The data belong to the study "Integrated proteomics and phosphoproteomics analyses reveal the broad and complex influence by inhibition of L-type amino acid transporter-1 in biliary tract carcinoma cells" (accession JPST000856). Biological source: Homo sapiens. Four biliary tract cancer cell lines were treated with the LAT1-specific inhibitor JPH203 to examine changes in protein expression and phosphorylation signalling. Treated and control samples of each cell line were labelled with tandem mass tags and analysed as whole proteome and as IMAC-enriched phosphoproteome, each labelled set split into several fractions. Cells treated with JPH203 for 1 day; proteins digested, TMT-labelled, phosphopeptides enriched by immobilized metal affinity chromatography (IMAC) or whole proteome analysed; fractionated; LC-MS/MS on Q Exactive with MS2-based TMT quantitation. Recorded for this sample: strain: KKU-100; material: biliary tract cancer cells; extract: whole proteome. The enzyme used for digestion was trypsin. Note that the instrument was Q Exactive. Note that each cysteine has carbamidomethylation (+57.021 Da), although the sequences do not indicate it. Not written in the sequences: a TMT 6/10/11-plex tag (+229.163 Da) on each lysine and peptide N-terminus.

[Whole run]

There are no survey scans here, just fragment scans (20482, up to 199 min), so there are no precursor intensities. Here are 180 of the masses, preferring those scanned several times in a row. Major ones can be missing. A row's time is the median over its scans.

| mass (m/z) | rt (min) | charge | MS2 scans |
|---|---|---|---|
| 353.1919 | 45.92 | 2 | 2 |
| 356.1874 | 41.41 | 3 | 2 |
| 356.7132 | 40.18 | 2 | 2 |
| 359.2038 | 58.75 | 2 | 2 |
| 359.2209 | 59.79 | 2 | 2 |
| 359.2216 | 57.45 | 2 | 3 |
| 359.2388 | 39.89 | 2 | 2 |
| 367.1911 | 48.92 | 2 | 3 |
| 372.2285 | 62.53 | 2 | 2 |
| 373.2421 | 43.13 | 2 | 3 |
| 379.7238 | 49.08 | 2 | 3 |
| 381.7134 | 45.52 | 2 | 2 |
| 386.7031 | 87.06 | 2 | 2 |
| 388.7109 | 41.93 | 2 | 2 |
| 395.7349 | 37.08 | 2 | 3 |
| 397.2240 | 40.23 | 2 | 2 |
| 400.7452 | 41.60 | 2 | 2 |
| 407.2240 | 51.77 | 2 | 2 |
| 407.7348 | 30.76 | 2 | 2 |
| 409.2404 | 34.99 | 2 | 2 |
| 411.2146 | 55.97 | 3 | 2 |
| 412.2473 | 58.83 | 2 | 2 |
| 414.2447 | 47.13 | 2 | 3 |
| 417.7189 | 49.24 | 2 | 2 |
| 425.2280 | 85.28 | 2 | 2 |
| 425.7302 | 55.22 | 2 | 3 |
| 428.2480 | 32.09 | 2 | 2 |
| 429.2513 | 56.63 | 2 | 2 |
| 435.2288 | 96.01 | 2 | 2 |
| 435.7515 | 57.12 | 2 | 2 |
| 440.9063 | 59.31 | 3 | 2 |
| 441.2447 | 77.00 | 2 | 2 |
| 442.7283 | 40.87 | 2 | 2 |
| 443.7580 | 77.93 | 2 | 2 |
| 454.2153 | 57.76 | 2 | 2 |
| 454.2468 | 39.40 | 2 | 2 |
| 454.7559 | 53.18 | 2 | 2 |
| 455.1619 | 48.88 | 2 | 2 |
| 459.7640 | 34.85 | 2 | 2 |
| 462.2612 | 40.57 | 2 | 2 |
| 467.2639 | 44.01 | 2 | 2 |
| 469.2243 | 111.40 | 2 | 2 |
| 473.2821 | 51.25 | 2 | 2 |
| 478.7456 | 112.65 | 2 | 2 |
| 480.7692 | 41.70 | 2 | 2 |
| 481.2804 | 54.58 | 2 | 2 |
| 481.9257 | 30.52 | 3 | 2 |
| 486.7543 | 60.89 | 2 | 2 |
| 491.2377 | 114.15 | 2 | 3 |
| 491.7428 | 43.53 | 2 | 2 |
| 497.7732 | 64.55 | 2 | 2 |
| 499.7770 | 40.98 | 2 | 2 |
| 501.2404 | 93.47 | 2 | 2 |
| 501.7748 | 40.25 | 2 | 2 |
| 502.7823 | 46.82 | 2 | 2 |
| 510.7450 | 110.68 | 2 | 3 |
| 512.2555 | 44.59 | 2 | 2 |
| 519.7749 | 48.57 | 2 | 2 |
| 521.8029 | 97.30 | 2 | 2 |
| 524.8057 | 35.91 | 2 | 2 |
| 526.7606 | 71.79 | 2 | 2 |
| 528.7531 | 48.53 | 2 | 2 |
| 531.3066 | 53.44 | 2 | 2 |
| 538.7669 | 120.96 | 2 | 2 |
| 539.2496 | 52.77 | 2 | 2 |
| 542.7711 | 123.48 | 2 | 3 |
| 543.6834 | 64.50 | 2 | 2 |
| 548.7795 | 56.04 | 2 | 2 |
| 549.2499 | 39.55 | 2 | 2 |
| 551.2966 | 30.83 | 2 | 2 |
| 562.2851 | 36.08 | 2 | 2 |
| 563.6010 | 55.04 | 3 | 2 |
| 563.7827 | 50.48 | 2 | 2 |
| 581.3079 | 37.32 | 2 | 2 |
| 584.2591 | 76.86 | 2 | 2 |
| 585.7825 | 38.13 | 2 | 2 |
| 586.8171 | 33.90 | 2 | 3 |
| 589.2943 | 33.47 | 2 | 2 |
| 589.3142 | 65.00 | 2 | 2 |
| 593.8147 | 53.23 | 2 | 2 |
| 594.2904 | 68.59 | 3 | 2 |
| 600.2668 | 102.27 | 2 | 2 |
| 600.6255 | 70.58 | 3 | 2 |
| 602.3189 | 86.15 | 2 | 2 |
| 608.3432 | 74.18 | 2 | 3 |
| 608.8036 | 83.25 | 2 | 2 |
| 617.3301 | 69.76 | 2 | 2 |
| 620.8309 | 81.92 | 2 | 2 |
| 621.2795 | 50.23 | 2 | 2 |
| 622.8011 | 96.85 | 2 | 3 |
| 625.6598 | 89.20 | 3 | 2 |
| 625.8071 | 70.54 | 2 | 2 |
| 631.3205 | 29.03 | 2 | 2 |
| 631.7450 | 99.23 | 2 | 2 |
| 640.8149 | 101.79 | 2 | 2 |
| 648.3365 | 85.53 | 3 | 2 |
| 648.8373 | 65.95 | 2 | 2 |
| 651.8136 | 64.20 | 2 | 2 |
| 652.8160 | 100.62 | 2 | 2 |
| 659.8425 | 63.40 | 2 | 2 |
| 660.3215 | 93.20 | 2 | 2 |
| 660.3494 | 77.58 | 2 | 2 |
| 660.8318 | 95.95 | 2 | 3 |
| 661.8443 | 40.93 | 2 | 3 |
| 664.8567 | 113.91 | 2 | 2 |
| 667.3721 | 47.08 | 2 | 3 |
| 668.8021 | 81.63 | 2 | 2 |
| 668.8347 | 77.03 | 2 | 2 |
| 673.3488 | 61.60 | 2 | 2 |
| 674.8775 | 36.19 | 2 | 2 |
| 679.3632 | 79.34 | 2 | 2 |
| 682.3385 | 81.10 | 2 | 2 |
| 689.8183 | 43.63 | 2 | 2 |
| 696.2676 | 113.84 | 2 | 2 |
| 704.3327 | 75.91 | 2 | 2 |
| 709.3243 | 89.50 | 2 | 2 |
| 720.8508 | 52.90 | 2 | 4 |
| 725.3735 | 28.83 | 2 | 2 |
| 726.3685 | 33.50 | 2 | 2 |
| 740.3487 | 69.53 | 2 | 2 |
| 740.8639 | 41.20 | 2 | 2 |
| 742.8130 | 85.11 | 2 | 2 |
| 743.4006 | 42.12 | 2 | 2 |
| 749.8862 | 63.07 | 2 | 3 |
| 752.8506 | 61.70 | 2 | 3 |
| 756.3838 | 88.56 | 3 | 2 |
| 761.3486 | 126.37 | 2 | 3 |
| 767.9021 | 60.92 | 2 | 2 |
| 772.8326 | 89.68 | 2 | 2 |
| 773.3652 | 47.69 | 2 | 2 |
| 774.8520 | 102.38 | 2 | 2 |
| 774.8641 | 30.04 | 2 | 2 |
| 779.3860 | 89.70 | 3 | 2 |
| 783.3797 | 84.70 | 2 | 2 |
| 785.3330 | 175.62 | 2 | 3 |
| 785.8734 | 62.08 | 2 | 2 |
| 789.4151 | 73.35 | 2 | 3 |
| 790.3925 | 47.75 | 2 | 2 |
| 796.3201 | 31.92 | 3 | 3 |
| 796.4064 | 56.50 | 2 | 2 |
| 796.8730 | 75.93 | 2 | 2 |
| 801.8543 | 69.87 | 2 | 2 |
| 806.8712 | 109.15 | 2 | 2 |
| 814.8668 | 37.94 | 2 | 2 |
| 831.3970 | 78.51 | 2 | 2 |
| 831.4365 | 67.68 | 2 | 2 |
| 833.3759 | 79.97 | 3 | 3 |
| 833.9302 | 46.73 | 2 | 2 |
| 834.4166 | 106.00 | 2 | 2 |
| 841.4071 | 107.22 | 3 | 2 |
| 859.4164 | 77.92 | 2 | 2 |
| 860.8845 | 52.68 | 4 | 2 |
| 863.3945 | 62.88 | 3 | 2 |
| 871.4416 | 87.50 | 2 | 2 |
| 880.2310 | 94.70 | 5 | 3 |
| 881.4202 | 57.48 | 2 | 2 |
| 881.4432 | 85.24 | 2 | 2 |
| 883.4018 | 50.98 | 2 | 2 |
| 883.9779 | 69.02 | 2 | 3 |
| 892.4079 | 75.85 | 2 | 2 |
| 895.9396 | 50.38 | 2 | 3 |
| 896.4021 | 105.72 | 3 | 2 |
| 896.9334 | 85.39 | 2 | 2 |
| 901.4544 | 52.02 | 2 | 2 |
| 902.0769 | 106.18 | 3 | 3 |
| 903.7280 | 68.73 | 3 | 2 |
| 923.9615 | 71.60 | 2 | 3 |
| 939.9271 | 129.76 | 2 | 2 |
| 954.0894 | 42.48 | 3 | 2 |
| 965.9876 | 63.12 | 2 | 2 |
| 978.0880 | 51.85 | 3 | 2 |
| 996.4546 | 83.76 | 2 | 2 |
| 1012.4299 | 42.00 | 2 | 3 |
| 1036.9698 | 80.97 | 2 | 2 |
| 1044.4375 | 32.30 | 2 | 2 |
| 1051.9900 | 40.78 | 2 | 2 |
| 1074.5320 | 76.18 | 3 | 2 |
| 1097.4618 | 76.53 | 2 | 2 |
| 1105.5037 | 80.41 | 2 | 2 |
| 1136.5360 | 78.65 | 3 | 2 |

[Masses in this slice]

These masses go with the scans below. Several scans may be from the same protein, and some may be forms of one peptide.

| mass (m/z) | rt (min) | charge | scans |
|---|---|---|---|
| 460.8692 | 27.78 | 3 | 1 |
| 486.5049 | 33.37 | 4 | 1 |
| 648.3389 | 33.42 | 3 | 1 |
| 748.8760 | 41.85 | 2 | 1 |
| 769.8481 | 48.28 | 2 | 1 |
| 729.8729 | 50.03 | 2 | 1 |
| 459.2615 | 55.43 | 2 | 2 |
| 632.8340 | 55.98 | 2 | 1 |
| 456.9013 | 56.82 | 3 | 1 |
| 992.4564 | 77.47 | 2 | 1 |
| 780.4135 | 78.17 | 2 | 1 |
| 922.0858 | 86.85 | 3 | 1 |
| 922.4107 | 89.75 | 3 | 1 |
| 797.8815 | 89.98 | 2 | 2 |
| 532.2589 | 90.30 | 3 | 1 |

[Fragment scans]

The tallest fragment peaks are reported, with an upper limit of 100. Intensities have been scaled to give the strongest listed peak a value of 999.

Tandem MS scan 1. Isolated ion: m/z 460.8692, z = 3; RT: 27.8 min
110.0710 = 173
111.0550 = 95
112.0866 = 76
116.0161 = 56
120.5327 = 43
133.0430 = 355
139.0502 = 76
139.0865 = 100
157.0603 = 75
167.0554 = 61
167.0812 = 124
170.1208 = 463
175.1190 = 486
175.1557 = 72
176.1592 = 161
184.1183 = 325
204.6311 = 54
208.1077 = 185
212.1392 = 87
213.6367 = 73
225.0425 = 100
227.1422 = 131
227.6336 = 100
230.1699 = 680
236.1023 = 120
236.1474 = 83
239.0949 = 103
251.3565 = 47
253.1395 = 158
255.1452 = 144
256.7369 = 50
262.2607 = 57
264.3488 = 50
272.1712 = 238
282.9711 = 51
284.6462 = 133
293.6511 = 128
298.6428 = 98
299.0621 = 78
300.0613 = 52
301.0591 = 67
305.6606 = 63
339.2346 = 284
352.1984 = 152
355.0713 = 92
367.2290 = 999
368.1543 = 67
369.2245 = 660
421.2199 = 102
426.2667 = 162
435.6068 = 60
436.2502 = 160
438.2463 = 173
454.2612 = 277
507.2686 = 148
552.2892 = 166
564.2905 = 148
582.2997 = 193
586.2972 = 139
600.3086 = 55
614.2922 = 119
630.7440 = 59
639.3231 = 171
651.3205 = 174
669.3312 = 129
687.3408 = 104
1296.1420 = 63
Top candidate: HSCSGSS[Phospho]PPR - 90% or HSCS[Phospho]GSSPPR - 5%
Annotated peaks, taking the likeliest candidate: y1 +R (175.12), y2 +P (272.17), y3 +P (369.22), b1 +H (367.23), b1(2+) (184.12), b2 +S (454.26), b2(2+) (227.63), b3 +C (614.29), y2-17 (255.15), y3-17 (352.20), y4-98 (438.25), y6-98 (582.30), y7-98 (669.33), b2-18 (436.25), b3-18(2+) (298.64), a1 (339.23), a2 (426.27), a3 (586.30), Imm-H (110.07), Imm-R-17 (112.09), Imm-C(cam) (133.04), tag ion (230.17)

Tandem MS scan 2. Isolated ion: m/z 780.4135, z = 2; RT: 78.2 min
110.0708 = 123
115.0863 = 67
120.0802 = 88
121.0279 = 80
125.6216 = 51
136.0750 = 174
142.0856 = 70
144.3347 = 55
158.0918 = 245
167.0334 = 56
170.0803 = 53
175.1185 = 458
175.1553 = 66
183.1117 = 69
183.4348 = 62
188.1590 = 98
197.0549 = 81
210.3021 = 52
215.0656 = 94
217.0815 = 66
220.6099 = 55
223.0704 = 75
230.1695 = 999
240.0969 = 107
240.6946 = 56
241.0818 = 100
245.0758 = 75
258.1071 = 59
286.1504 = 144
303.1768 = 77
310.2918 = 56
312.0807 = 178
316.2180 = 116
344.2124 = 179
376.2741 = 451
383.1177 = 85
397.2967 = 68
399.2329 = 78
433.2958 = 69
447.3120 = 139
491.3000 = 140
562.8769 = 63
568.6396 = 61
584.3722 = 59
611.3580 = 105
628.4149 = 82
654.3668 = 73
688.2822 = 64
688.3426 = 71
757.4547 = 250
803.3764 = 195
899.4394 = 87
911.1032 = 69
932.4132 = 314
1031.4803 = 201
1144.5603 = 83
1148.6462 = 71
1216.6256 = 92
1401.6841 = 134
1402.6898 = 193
Top candidate: NASGEDEVLLGAR - 99%
Annotated peaks: y1 +R (175.12), y3 +GA (303.18), y6 +VLL (628.41), y7 +E (757.45), y12 (1216.63), b1 +N (344.21), b5 (688.34), b6 +D (803.38), b7 +E (932.41), b8 +V (1031.48), b9 +L (1144.56), y1-17 (158.09), y3-17 (286.15), y4-17 (399.23), a1 (316.22), tag ion (230.17)

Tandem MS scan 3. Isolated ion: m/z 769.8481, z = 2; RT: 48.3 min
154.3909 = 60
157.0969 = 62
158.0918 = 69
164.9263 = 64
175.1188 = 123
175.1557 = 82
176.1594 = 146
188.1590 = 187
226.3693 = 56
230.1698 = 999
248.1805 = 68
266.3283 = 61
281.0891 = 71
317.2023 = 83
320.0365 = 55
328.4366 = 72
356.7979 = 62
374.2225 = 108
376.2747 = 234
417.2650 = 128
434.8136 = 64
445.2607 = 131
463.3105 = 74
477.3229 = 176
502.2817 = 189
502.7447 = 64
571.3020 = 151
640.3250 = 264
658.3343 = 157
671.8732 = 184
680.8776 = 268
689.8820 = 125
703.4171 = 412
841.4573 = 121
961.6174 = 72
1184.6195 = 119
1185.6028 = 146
Top candidate: SGAGS[Phospho]S[Phospho]PETK - 99%
Annotated peaks: y1 +K (376.27), y2 +T (477.32), y4 +PE (703.42), b1 +S (317.20), b2 +G (374.22), b3 +A (445.26), b4 +G (502.28), b5-98 (571.30), a3 (417.27), tag ion (230.17)

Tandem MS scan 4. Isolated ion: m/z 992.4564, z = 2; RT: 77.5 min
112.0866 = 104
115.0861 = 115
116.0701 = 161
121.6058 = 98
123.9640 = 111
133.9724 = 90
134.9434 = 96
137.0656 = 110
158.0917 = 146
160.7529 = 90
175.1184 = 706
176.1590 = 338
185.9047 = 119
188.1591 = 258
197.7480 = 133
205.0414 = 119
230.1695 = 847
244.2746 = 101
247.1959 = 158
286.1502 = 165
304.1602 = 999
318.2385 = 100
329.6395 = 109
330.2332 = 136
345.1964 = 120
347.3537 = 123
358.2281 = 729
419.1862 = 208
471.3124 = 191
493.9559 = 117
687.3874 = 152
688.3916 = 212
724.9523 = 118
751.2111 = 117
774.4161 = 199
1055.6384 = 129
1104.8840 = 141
Top candidate: QLSESESSLEMDDER - 90%
Annotated peaks: y1 +R (175.12), y2 +E (304.16), y3 +D (419.19), b1 +Q (358.23), b2 +L (471.31), b4 +SE (687.39), b5 +S (774.42), y1-17 (158.09), y2-18 (286.15), a1 (330.23), Imm-R-17 (112.09), tag ion (230.17)

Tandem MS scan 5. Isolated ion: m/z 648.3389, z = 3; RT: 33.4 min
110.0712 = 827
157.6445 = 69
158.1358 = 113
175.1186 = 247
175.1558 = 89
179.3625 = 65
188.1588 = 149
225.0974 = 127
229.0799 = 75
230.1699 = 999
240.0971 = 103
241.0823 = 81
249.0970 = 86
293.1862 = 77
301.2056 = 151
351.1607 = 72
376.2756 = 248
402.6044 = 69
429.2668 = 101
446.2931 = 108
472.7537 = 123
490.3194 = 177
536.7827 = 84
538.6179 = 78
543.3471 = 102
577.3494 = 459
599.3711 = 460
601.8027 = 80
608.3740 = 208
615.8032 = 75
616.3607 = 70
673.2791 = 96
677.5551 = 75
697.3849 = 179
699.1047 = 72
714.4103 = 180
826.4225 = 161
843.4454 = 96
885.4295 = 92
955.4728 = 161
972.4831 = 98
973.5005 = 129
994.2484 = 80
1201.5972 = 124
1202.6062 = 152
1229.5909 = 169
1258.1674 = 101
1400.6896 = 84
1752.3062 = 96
Top candidate: AQREEEQEHSNK - 99%
Annotated peaks: y1 +K (376.28), y2 +N (490.32), y3 +S (577.35), b1 +A (301.21), b2 +Q (429.27), b3(2+) +R (293.19), b4 +E (714.41), b5 +E (843.45), b6 +E (972.48), b8 +QE (1229.59), b4-17 (697.38), b5-17 (826.42), b6-17 (955.47), a8 (1201.60), Imm-H (110.07), tag ion (230.17), a8 iso1 (1202.61)

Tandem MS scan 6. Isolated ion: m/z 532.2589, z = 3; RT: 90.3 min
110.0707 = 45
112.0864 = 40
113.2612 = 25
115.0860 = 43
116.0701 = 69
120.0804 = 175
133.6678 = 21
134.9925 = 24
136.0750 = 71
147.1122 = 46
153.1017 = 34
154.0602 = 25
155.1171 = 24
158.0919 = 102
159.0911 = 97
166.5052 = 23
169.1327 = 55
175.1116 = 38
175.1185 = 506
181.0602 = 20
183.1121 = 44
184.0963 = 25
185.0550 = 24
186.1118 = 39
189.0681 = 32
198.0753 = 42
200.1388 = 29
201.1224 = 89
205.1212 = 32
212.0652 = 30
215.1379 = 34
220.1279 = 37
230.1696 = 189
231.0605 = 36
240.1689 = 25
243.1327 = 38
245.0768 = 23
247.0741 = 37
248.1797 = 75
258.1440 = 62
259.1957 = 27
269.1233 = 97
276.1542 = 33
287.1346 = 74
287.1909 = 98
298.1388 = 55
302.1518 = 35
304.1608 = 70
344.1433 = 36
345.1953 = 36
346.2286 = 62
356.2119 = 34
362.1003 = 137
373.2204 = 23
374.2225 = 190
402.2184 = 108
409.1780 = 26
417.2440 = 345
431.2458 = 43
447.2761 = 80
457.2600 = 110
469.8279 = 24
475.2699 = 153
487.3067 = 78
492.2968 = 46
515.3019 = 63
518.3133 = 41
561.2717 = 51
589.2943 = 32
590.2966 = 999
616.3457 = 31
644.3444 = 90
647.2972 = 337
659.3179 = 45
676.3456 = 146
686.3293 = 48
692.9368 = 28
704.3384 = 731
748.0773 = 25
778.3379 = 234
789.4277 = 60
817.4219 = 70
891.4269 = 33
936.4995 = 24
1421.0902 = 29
Top candidate: GSTDNLMDDIER - 99%
Annotated peaks: y1 +R (175.12), y2 +E (304.16), y3 +I (417.24), y5 +DD (647.30), y6 +M (778.34), y7 +L (891.43), b1 +G (287.19), b2 +S (374.22), b3 +T (475.27), b4 +D (590.30), b5 +N (704.34), b6 +L (817.42), y1-17 (158.09), y2-17 (287.13), b2-18 (356.21), b3-18 (457.26), b5-18 (686.33), a1 (259.20), a2 (346.23), a3 (447.28), a5 (676.35), a6 (789.43), int(IE-28) (215.14), int(DD) (231.06), int(IE) (243.13), int(MD) (247.07), int(DDI) (344.14), int(MDD) (362.10), Imm-R-17 (112.09), tag ion (230.17)

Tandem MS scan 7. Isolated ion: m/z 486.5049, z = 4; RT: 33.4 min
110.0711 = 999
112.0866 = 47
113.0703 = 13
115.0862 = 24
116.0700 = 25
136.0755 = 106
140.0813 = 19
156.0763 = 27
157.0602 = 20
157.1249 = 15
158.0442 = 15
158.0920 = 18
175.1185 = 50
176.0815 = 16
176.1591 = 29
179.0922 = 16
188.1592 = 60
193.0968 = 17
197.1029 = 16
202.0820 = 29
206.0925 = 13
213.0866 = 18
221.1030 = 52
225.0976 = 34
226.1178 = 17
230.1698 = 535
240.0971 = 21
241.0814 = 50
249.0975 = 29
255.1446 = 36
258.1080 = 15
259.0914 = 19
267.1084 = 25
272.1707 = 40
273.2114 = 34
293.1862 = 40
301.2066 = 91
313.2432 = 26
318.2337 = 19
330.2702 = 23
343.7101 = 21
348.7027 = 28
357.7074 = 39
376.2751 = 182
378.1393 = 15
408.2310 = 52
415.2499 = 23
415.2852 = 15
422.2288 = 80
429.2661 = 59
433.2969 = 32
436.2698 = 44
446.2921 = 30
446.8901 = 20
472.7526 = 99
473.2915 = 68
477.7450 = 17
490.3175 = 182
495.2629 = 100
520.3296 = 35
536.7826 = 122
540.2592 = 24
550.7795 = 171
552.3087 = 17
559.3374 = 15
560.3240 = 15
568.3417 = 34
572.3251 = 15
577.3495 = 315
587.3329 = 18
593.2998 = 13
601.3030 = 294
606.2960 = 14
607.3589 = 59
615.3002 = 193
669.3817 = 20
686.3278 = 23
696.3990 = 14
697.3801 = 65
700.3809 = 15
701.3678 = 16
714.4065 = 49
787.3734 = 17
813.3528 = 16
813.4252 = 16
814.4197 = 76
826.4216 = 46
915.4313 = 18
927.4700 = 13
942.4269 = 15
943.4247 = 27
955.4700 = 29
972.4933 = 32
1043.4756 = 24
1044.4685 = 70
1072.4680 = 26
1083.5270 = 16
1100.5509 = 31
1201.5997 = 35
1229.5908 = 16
Same neutral mass as scan 5, in a different charge state and at about the same time. Recurring here: scan 5's b2, b3(2+), b4, b6, b8, y1, y2 and y3.
Top candidate: AQREEEQEHSNK - 99%
Annotated peaks: y1 +K (376.28), y2 +N (490.32), y3 +S (577.35), b1 +A (301.21), b2 +Q (429.27), b3(2+) +R (293.19), b4 +E (714.41), b4(2+) (357.71), b5(2+) +E (422.23), b6 +E (972.49), b7 +Q (1100.55), b7(2+) (550.78), b8 +E (1229.59), b8(2+) (615.30), y2-17 (473.29), y3-18 (559.34), y3-17 (560.32), b3-17 (568.34), b4-18 (696.40), b4-17 (697.38), b4-18(2+) (348.70), b5-17 (826.42), b6-17 (955.47), b6-18(2+) (477.75), b7-17 (1083.53), b8-18(2+) (606.30), a1 (273.21), a8 (1201.60), int(HS-28) (197.10), int(SN) (202.08), int(HS) (225.10), int(EQ-18) (240.10), int(EE-18) (241.08), int(EH-18) (249.10), int(EQ) (258.11), int(EE) (259.09), int(EH) (267.11), Imm-H (110.07), Imm-R-17 (112.09), tag ion (230.17)

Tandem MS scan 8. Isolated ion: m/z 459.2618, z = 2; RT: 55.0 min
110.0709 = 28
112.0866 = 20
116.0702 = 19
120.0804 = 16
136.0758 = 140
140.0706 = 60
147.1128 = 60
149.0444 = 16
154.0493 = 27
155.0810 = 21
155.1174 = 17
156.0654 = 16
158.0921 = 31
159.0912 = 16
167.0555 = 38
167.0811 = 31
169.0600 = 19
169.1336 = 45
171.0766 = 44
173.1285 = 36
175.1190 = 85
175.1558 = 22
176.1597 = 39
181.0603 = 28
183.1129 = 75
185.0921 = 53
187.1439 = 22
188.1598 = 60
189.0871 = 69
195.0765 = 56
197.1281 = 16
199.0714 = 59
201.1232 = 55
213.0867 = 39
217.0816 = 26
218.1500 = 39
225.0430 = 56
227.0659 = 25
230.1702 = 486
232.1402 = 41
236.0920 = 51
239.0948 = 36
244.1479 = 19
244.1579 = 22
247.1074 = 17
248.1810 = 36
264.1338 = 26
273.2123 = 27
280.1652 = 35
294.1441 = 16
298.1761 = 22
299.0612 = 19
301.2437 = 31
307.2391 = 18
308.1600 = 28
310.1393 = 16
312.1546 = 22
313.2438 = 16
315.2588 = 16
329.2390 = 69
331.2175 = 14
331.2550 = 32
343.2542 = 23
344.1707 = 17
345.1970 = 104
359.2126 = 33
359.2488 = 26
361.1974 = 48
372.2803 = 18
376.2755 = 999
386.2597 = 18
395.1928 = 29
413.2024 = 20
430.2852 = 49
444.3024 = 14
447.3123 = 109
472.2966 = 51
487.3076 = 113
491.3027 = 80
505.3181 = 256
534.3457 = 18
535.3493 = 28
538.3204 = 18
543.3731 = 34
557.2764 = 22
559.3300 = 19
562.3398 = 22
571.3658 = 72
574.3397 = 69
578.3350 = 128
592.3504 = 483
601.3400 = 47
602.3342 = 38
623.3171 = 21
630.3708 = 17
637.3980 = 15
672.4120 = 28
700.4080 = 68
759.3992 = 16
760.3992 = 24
Top candidate: none found

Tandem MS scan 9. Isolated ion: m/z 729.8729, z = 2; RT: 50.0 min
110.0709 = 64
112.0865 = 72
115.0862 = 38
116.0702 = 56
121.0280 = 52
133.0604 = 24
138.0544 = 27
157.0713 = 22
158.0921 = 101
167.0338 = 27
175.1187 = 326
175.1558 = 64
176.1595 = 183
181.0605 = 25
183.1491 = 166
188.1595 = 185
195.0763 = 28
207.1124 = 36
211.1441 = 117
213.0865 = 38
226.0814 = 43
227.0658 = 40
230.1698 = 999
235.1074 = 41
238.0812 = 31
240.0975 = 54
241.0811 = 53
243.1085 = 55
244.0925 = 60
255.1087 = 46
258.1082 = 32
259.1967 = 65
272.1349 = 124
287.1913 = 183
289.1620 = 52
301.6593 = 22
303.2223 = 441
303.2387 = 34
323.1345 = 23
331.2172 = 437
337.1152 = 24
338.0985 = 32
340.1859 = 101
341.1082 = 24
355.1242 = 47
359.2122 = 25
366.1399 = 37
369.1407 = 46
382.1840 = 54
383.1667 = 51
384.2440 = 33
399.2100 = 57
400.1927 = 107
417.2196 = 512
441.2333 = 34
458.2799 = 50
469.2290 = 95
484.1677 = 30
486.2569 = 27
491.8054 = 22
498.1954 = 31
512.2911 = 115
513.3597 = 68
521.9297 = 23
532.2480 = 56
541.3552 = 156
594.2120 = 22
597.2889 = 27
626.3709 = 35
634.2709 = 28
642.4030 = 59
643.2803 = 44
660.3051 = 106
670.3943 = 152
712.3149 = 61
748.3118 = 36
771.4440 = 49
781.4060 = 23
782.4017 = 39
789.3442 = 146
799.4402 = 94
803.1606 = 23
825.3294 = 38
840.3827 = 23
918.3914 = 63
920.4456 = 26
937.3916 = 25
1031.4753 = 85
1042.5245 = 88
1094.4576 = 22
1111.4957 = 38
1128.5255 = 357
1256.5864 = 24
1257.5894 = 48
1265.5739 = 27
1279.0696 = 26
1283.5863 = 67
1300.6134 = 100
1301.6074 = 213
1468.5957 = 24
Top candidate: TPLEEQDQNR - 99%
Annotated peaks: y1 +R (175.12), y2 +N (289.16), y3 +Q (417.22), y4 +D (532.25), y5 +Q (660.31), y6 +E (789.34), y7 +E (918.39), y8 +L (1031.48), y9 +P (1128.53), b1 +T (331.22), b3 +PL (541.36), b4 +E (670.39), b5 +E (799.44), b7 +QD (1042.52), y1-17 (158.09), y2-17 (272.13), y3-18 (399.21), y3-17 (400.19), y5-17 (643.28), y9-17 (1111.50), a1 (303.22), a3 (513.36), a4 (642.40), a5 (771.44), int(PL-28) (183.15), int(PL) (211.14), int(EQ-18) (240.10), int(QN) (243.11), int(QD) (244.09), int(EQ) (258.11), int(PLE) (340.19), int(PLEE) (469.23), int(PLEEQ) (597.29), int(PLEEQD) (712.31), Imm-R-17 (112.09), tag ion (230.17)

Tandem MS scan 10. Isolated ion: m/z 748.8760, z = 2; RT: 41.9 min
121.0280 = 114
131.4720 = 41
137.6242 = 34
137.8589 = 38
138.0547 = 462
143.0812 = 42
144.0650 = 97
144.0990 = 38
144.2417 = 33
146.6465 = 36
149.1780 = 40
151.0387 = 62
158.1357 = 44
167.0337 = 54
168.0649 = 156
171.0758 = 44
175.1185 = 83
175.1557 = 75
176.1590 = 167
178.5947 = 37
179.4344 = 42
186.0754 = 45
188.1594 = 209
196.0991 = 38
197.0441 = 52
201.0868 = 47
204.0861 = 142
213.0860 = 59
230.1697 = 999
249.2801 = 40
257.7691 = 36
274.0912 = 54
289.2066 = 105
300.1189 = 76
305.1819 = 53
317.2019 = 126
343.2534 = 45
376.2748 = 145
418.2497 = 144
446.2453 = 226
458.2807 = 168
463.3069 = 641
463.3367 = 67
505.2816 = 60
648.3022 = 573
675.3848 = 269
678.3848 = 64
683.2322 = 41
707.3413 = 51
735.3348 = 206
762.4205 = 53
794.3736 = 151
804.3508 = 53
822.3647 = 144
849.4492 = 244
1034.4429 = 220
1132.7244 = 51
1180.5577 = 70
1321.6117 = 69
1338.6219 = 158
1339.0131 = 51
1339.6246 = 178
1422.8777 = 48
Top candidate: SESDSSPDSK - 99%
Annotated peaks: y1 +K (376.27), y2 +S (463.31), y4 +PD (675.38), y5 +S (762.42), y6 +S (849.45), y9 +ESD (1180.56), b1 +S (317.20), b2 +E (446.25), b4 +SD (648.30), b5 +S (735.33), b6 +S (822.36), b8 +PD (1034.44), b6-18 (804.35), a1 (289.21), a2 (418.25), a3 (505.28), a5 (707.34), a6 (794.37), int(PD) (213.09), int(SPD) (300.12), tag ion (230.17)

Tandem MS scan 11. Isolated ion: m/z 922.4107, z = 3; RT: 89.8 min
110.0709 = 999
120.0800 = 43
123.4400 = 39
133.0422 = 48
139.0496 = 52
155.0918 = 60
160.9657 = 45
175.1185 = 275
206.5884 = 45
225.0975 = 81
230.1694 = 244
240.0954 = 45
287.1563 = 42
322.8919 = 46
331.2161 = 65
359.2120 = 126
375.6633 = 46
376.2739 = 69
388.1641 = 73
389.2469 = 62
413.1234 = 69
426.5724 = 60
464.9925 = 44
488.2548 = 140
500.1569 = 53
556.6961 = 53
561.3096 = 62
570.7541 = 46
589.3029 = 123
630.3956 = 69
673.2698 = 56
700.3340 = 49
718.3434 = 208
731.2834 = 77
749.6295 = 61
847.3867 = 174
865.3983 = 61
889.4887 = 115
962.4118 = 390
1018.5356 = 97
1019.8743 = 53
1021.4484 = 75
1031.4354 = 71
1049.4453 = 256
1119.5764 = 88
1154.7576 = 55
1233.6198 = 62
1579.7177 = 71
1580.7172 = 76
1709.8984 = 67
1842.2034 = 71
Top candidate: EETEEN[Deamidated]SHCDANTEMQQILTR - 99%
Annotated peaks: y1 +R (175.12), y3 +LT (389.25), y5 +QI (630.40), y7 +MQ (889.49), y8 +E (1018.54), y9 +T (1119.58), y10 +N (1233.62), y13 +CDA (1579.72), b1 +E (359.21), b2 +E (488.25), b3 +T (589.30), b4 +E (718.34), b5 +E (847.39), b6 +N[Deamidated] (962.41), b7 +S (1049.45), b10(2+) +HCD (731.28), b4-18 (700.33), b7-18 (1031.44), a1 (331.22), a3 (561.31), a7 (1021.45), int(SH) (225.10), int(MQQ) (388.16), int(HCD) (413.12), int(N[Deamidated]SHC) (500.16), Imm-H (110.07), Imm-C(cam) (133.04), tag ion (230.17), y13 iso1 (1580.72)

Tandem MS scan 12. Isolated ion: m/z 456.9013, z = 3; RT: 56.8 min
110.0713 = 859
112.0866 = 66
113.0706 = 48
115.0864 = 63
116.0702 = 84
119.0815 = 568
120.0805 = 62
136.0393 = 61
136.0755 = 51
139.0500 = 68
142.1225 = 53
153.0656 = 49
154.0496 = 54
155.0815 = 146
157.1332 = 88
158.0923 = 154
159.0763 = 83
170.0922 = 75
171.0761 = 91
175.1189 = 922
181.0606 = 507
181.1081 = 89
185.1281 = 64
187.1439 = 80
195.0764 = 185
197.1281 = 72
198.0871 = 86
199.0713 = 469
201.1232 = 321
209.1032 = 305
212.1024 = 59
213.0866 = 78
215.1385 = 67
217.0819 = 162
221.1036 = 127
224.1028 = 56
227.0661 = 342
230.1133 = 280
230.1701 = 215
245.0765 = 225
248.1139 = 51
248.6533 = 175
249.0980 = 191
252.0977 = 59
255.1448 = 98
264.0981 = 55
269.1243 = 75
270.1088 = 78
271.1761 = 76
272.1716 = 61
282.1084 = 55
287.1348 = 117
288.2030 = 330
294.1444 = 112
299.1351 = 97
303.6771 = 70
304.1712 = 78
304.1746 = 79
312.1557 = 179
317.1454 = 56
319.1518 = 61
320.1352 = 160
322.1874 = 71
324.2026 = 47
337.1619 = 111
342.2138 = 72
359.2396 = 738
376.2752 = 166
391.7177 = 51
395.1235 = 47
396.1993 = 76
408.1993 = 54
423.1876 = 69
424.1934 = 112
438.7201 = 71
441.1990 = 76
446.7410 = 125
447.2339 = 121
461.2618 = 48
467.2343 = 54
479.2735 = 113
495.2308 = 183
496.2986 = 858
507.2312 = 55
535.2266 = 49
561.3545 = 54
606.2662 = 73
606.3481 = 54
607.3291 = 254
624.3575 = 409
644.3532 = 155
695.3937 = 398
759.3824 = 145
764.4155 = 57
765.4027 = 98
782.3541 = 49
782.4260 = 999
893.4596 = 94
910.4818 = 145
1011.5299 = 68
Top candidate: no confident match

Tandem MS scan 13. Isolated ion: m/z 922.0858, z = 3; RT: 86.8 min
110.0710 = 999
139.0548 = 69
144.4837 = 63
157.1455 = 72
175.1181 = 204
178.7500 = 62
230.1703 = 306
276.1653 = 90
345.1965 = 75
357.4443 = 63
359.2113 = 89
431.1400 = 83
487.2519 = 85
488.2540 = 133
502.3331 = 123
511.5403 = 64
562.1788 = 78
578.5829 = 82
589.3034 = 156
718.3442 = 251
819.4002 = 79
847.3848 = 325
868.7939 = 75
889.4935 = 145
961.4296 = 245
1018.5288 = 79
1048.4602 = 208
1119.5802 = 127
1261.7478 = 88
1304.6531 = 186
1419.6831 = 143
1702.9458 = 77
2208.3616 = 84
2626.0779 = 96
Relative to scan 11, this peptide measures about 0.97 Da lighter. Shared peaks include scan 11's b2, b3, b4, b5, y1, y7, y8 and y9. Shifted by that mass: that scan's b6 to 961.43, b7 to 1048.46.
Top candidate: EETEENSHCDANTEMQQILTR - 99%
Annotated peaks: y1 +R (175.12), y2 +T (276.17), y4 +IL (502.33), y7 +MQQ (889.49), y8 +E (1018.53), y9 +T (1119.58), y11 +AN (1304.65), y12 +D (1419.68), b1 +E (359.21), b2 +E (488.25), b3 +T (589.30), b4 +E (718.34), b5 +E (847.38), b6 +N (961.43), b7 +S (1048.46), Imm-H (110.07), tag ion (230.17)

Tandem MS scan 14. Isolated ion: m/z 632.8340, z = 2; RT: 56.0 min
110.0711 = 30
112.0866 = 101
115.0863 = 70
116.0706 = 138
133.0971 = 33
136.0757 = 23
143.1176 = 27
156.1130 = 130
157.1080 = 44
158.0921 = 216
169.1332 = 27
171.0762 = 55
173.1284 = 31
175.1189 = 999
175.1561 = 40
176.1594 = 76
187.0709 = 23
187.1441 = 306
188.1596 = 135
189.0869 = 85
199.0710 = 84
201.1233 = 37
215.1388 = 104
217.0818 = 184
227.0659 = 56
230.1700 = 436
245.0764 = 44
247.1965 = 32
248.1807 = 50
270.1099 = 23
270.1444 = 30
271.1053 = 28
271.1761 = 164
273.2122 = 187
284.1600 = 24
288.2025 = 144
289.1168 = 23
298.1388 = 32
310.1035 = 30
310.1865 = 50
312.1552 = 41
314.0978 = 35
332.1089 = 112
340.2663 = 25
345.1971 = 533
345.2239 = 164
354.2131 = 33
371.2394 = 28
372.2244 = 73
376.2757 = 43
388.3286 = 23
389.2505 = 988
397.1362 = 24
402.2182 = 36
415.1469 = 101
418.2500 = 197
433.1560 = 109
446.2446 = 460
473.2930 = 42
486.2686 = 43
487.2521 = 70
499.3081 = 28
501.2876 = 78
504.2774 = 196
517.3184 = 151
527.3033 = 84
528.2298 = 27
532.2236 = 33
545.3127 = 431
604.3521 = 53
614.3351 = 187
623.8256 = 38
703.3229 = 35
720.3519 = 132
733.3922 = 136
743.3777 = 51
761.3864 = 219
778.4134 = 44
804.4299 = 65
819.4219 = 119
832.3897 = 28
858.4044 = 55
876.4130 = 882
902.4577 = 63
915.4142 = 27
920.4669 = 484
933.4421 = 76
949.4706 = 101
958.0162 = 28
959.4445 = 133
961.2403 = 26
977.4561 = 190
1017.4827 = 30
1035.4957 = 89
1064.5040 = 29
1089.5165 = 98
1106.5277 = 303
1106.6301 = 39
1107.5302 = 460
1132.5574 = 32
Top candidate: DTVSEDTIR - 99%
Annotated peaks: y1 +R (175.12), y2 +I (288.20), y3 +T (389.25), y4 +D (504.28), y6 +SE (720.35), y7 +V (819.42), y8 +T (920.47), b1 +D (345.20), b2 +T (446.24), b3 +V (545.31), b5 +SE (761.39), b6 +D (876.41), b7 +T (977.46), y1-18 (157.11), y1-17 (158.09), y2-17 (271.18), y3-18 (371.24), y3-17 (372.22), y4-18 (486.27), y4-17 (487.25), y6-17 (703.32), y8-18 (902.46), b3-18 (527.30), b4-18 (614.34), b5-18 (743.38), b6-18 (858.40), b7-18 (959.44), a2 (418.25), a3 (517.32), a5 (733.39), a7 (949.47), prec-18(2+) (623.83), int(TV-28) (173.13), int(TI-28) (187.14), int(SE-28) (189.09), int(SE-18) (199.07), int(TV) (201.12), int(TI) (215.14), int(SE) (217.08), int(ED-18) (227.07), int(ED) (245.08), int(SED-18) (314.10), int(SED) (332.11), int(SEDT) (433.16), Imm-R-17 (112.09), tag ion (230.17)

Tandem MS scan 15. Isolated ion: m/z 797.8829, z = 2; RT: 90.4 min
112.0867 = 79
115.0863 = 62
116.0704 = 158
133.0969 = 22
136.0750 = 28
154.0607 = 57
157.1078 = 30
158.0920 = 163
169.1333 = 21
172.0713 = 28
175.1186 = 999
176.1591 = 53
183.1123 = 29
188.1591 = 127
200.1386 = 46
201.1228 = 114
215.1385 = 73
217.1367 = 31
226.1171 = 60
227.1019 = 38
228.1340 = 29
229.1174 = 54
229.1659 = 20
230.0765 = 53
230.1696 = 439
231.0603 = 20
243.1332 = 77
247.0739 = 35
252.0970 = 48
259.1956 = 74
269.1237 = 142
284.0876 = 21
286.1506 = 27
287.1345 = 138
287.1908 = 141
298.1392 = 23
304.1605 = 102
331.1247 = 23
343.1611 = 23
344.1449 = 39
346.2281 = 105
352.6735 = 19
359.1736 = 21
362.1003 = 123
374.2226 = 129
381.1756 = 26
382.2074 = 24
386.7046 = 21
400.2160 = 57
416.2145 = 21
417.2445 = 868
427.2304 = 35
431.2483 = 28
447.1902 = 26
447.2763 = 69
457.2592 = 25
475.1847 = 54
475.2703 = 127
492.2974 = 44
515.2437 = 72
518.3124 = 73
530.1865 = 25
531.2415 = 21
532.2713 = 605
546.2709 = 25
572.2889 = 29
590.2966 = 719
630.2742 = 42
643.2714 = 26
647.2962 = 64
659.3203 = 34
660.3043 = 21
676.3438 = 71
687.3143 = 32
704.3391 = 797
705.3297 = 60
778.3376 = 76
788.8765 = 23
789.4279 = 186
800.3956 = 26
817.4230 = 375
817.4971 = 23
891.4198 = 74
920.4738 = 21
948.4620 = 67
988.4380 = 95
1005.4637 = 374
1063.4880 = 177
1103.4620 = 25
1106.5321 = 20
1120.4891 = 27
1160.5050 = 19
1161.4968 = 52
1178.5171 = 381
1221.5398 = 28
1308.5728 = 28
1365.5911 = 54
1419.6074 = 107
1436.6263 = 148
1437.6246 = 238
Same neutral mass as scan 6, at another charge and at about the same time. Shared peaks include scan 6's b5, b6, y1, y2, y3, y5, y6 and y7.
Top candidate: GSTDNLMDDIER - 99%
Annotated peaks: y1 +R (175.12), y2 +E (304.16), y3 +I (417.24), y4 +D (532.27), y5 +D (647.30), y6 +M (778.34), y7 +L (891.42), y8 +N (1005.46), y9 +D (1120.49), y10 +T (1221.54), y11 +S (1308.57), b1 +G (287.19), b2 +S (374.22), b3 +T (475.27), b4 +D (590.30), b5 +N (704.34), b6 +L (817.42), b7 +M (948.46), b8 +D (1063.49), b9 +D (1178.52), y1-18 (157.11), y1-17 (158.09), y2-18 (286.15), y2-17 (287.13), y3-17 (400.22), y4-17 (515.24), y5-17 (630.27), y8-17 (988.44), y9-17 (1103.46), b3-18 (457.26), b4-18 (572.29), b5-17 (687.31), b6-17 (800.40), b9-18 (1160.51), b9-17 (1161.50), a1 (259.20), a2 (346.23), a3 (447.28), a5 (676.34), a6 (789.43), a7 (920.47), prec-18(2+) (788.88), int(NL-28) (200.14), int(DI-28) (201.12), int(IE-28) (215.14), int(NL) (228.13), int(DI) (229.12), int(DN) (230.08), int(DD) (231.06), int(IE) (243.13), int(MD) (247.07), int(TDN) (331.12), int(DNL) (343.16), int(DDI) (344.14), int(NLM) (359.17), int(MDD) (362.10), int(LMDD) (475.18), Imm-R-17 (112.09), tag ion (230.17)

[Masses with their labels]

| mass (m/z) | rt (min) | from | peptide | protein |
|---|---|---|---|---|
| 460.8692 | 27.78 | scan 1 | HSCSGSS[Phospho]PPR (site uncertain) | SRRM2 |
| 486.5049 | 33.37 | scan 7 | AQREEEQEHSNK | GNL2 |
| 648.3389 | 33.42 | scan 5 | AQREEEQEHSNK | GNL2 |
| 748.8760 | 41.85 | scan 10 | SESDSSPDSK | SRRM2 |
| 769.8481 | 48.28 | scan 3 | SGAGS[Phospho]S[Phospho]PETK | SRRM2 |
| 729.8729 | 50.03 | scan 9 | TPLEEQDQNR | TUBGCP5 |
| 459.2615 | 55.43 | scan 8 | not assigned | - |
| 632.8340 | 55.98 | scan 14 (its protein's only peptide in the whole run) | DTVSEDTIR | MRRF (rests on one peptide) |
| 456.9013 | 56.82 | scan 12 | not assigned | - |
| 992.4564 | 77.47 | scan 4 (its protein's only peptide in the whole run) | QLSESESSLEMDDER | CCDC6 (rests on one peptide) |
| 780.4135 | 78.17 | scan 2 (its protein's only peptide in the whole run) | NASGEDEVLLGAR | ABCC3 (rests on one peptide) |
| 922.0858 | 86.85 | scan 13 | EETEENSHCDANTEMQQILTR | GNL2 |
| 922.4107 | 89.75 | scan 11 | EETEEN[Deamidated]SHCDANTEMQQILTR | GNL2 |
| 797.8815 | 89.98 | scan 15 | GSTDNLMDDIER | CCT8 |
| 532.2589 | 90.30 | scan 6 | GSTDNLMDDIER | CCT8 |

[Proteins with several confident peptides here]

- Scans 1, 3 and 10: 3 peptides of Serine/arginine repetitive matrix protein 2 (SRRM2, Q9UQ35). These scans cover residues 889-898, 1214-1223 and 1557-1566 of its 2752 residues.
- Scans 5, 7, 11 and 13: 2 peptides of Nucleolar GTP-binding protein 2 (GNL2, Q13823). These scans cover residues 508-528 and 661-672 of its 731 residues.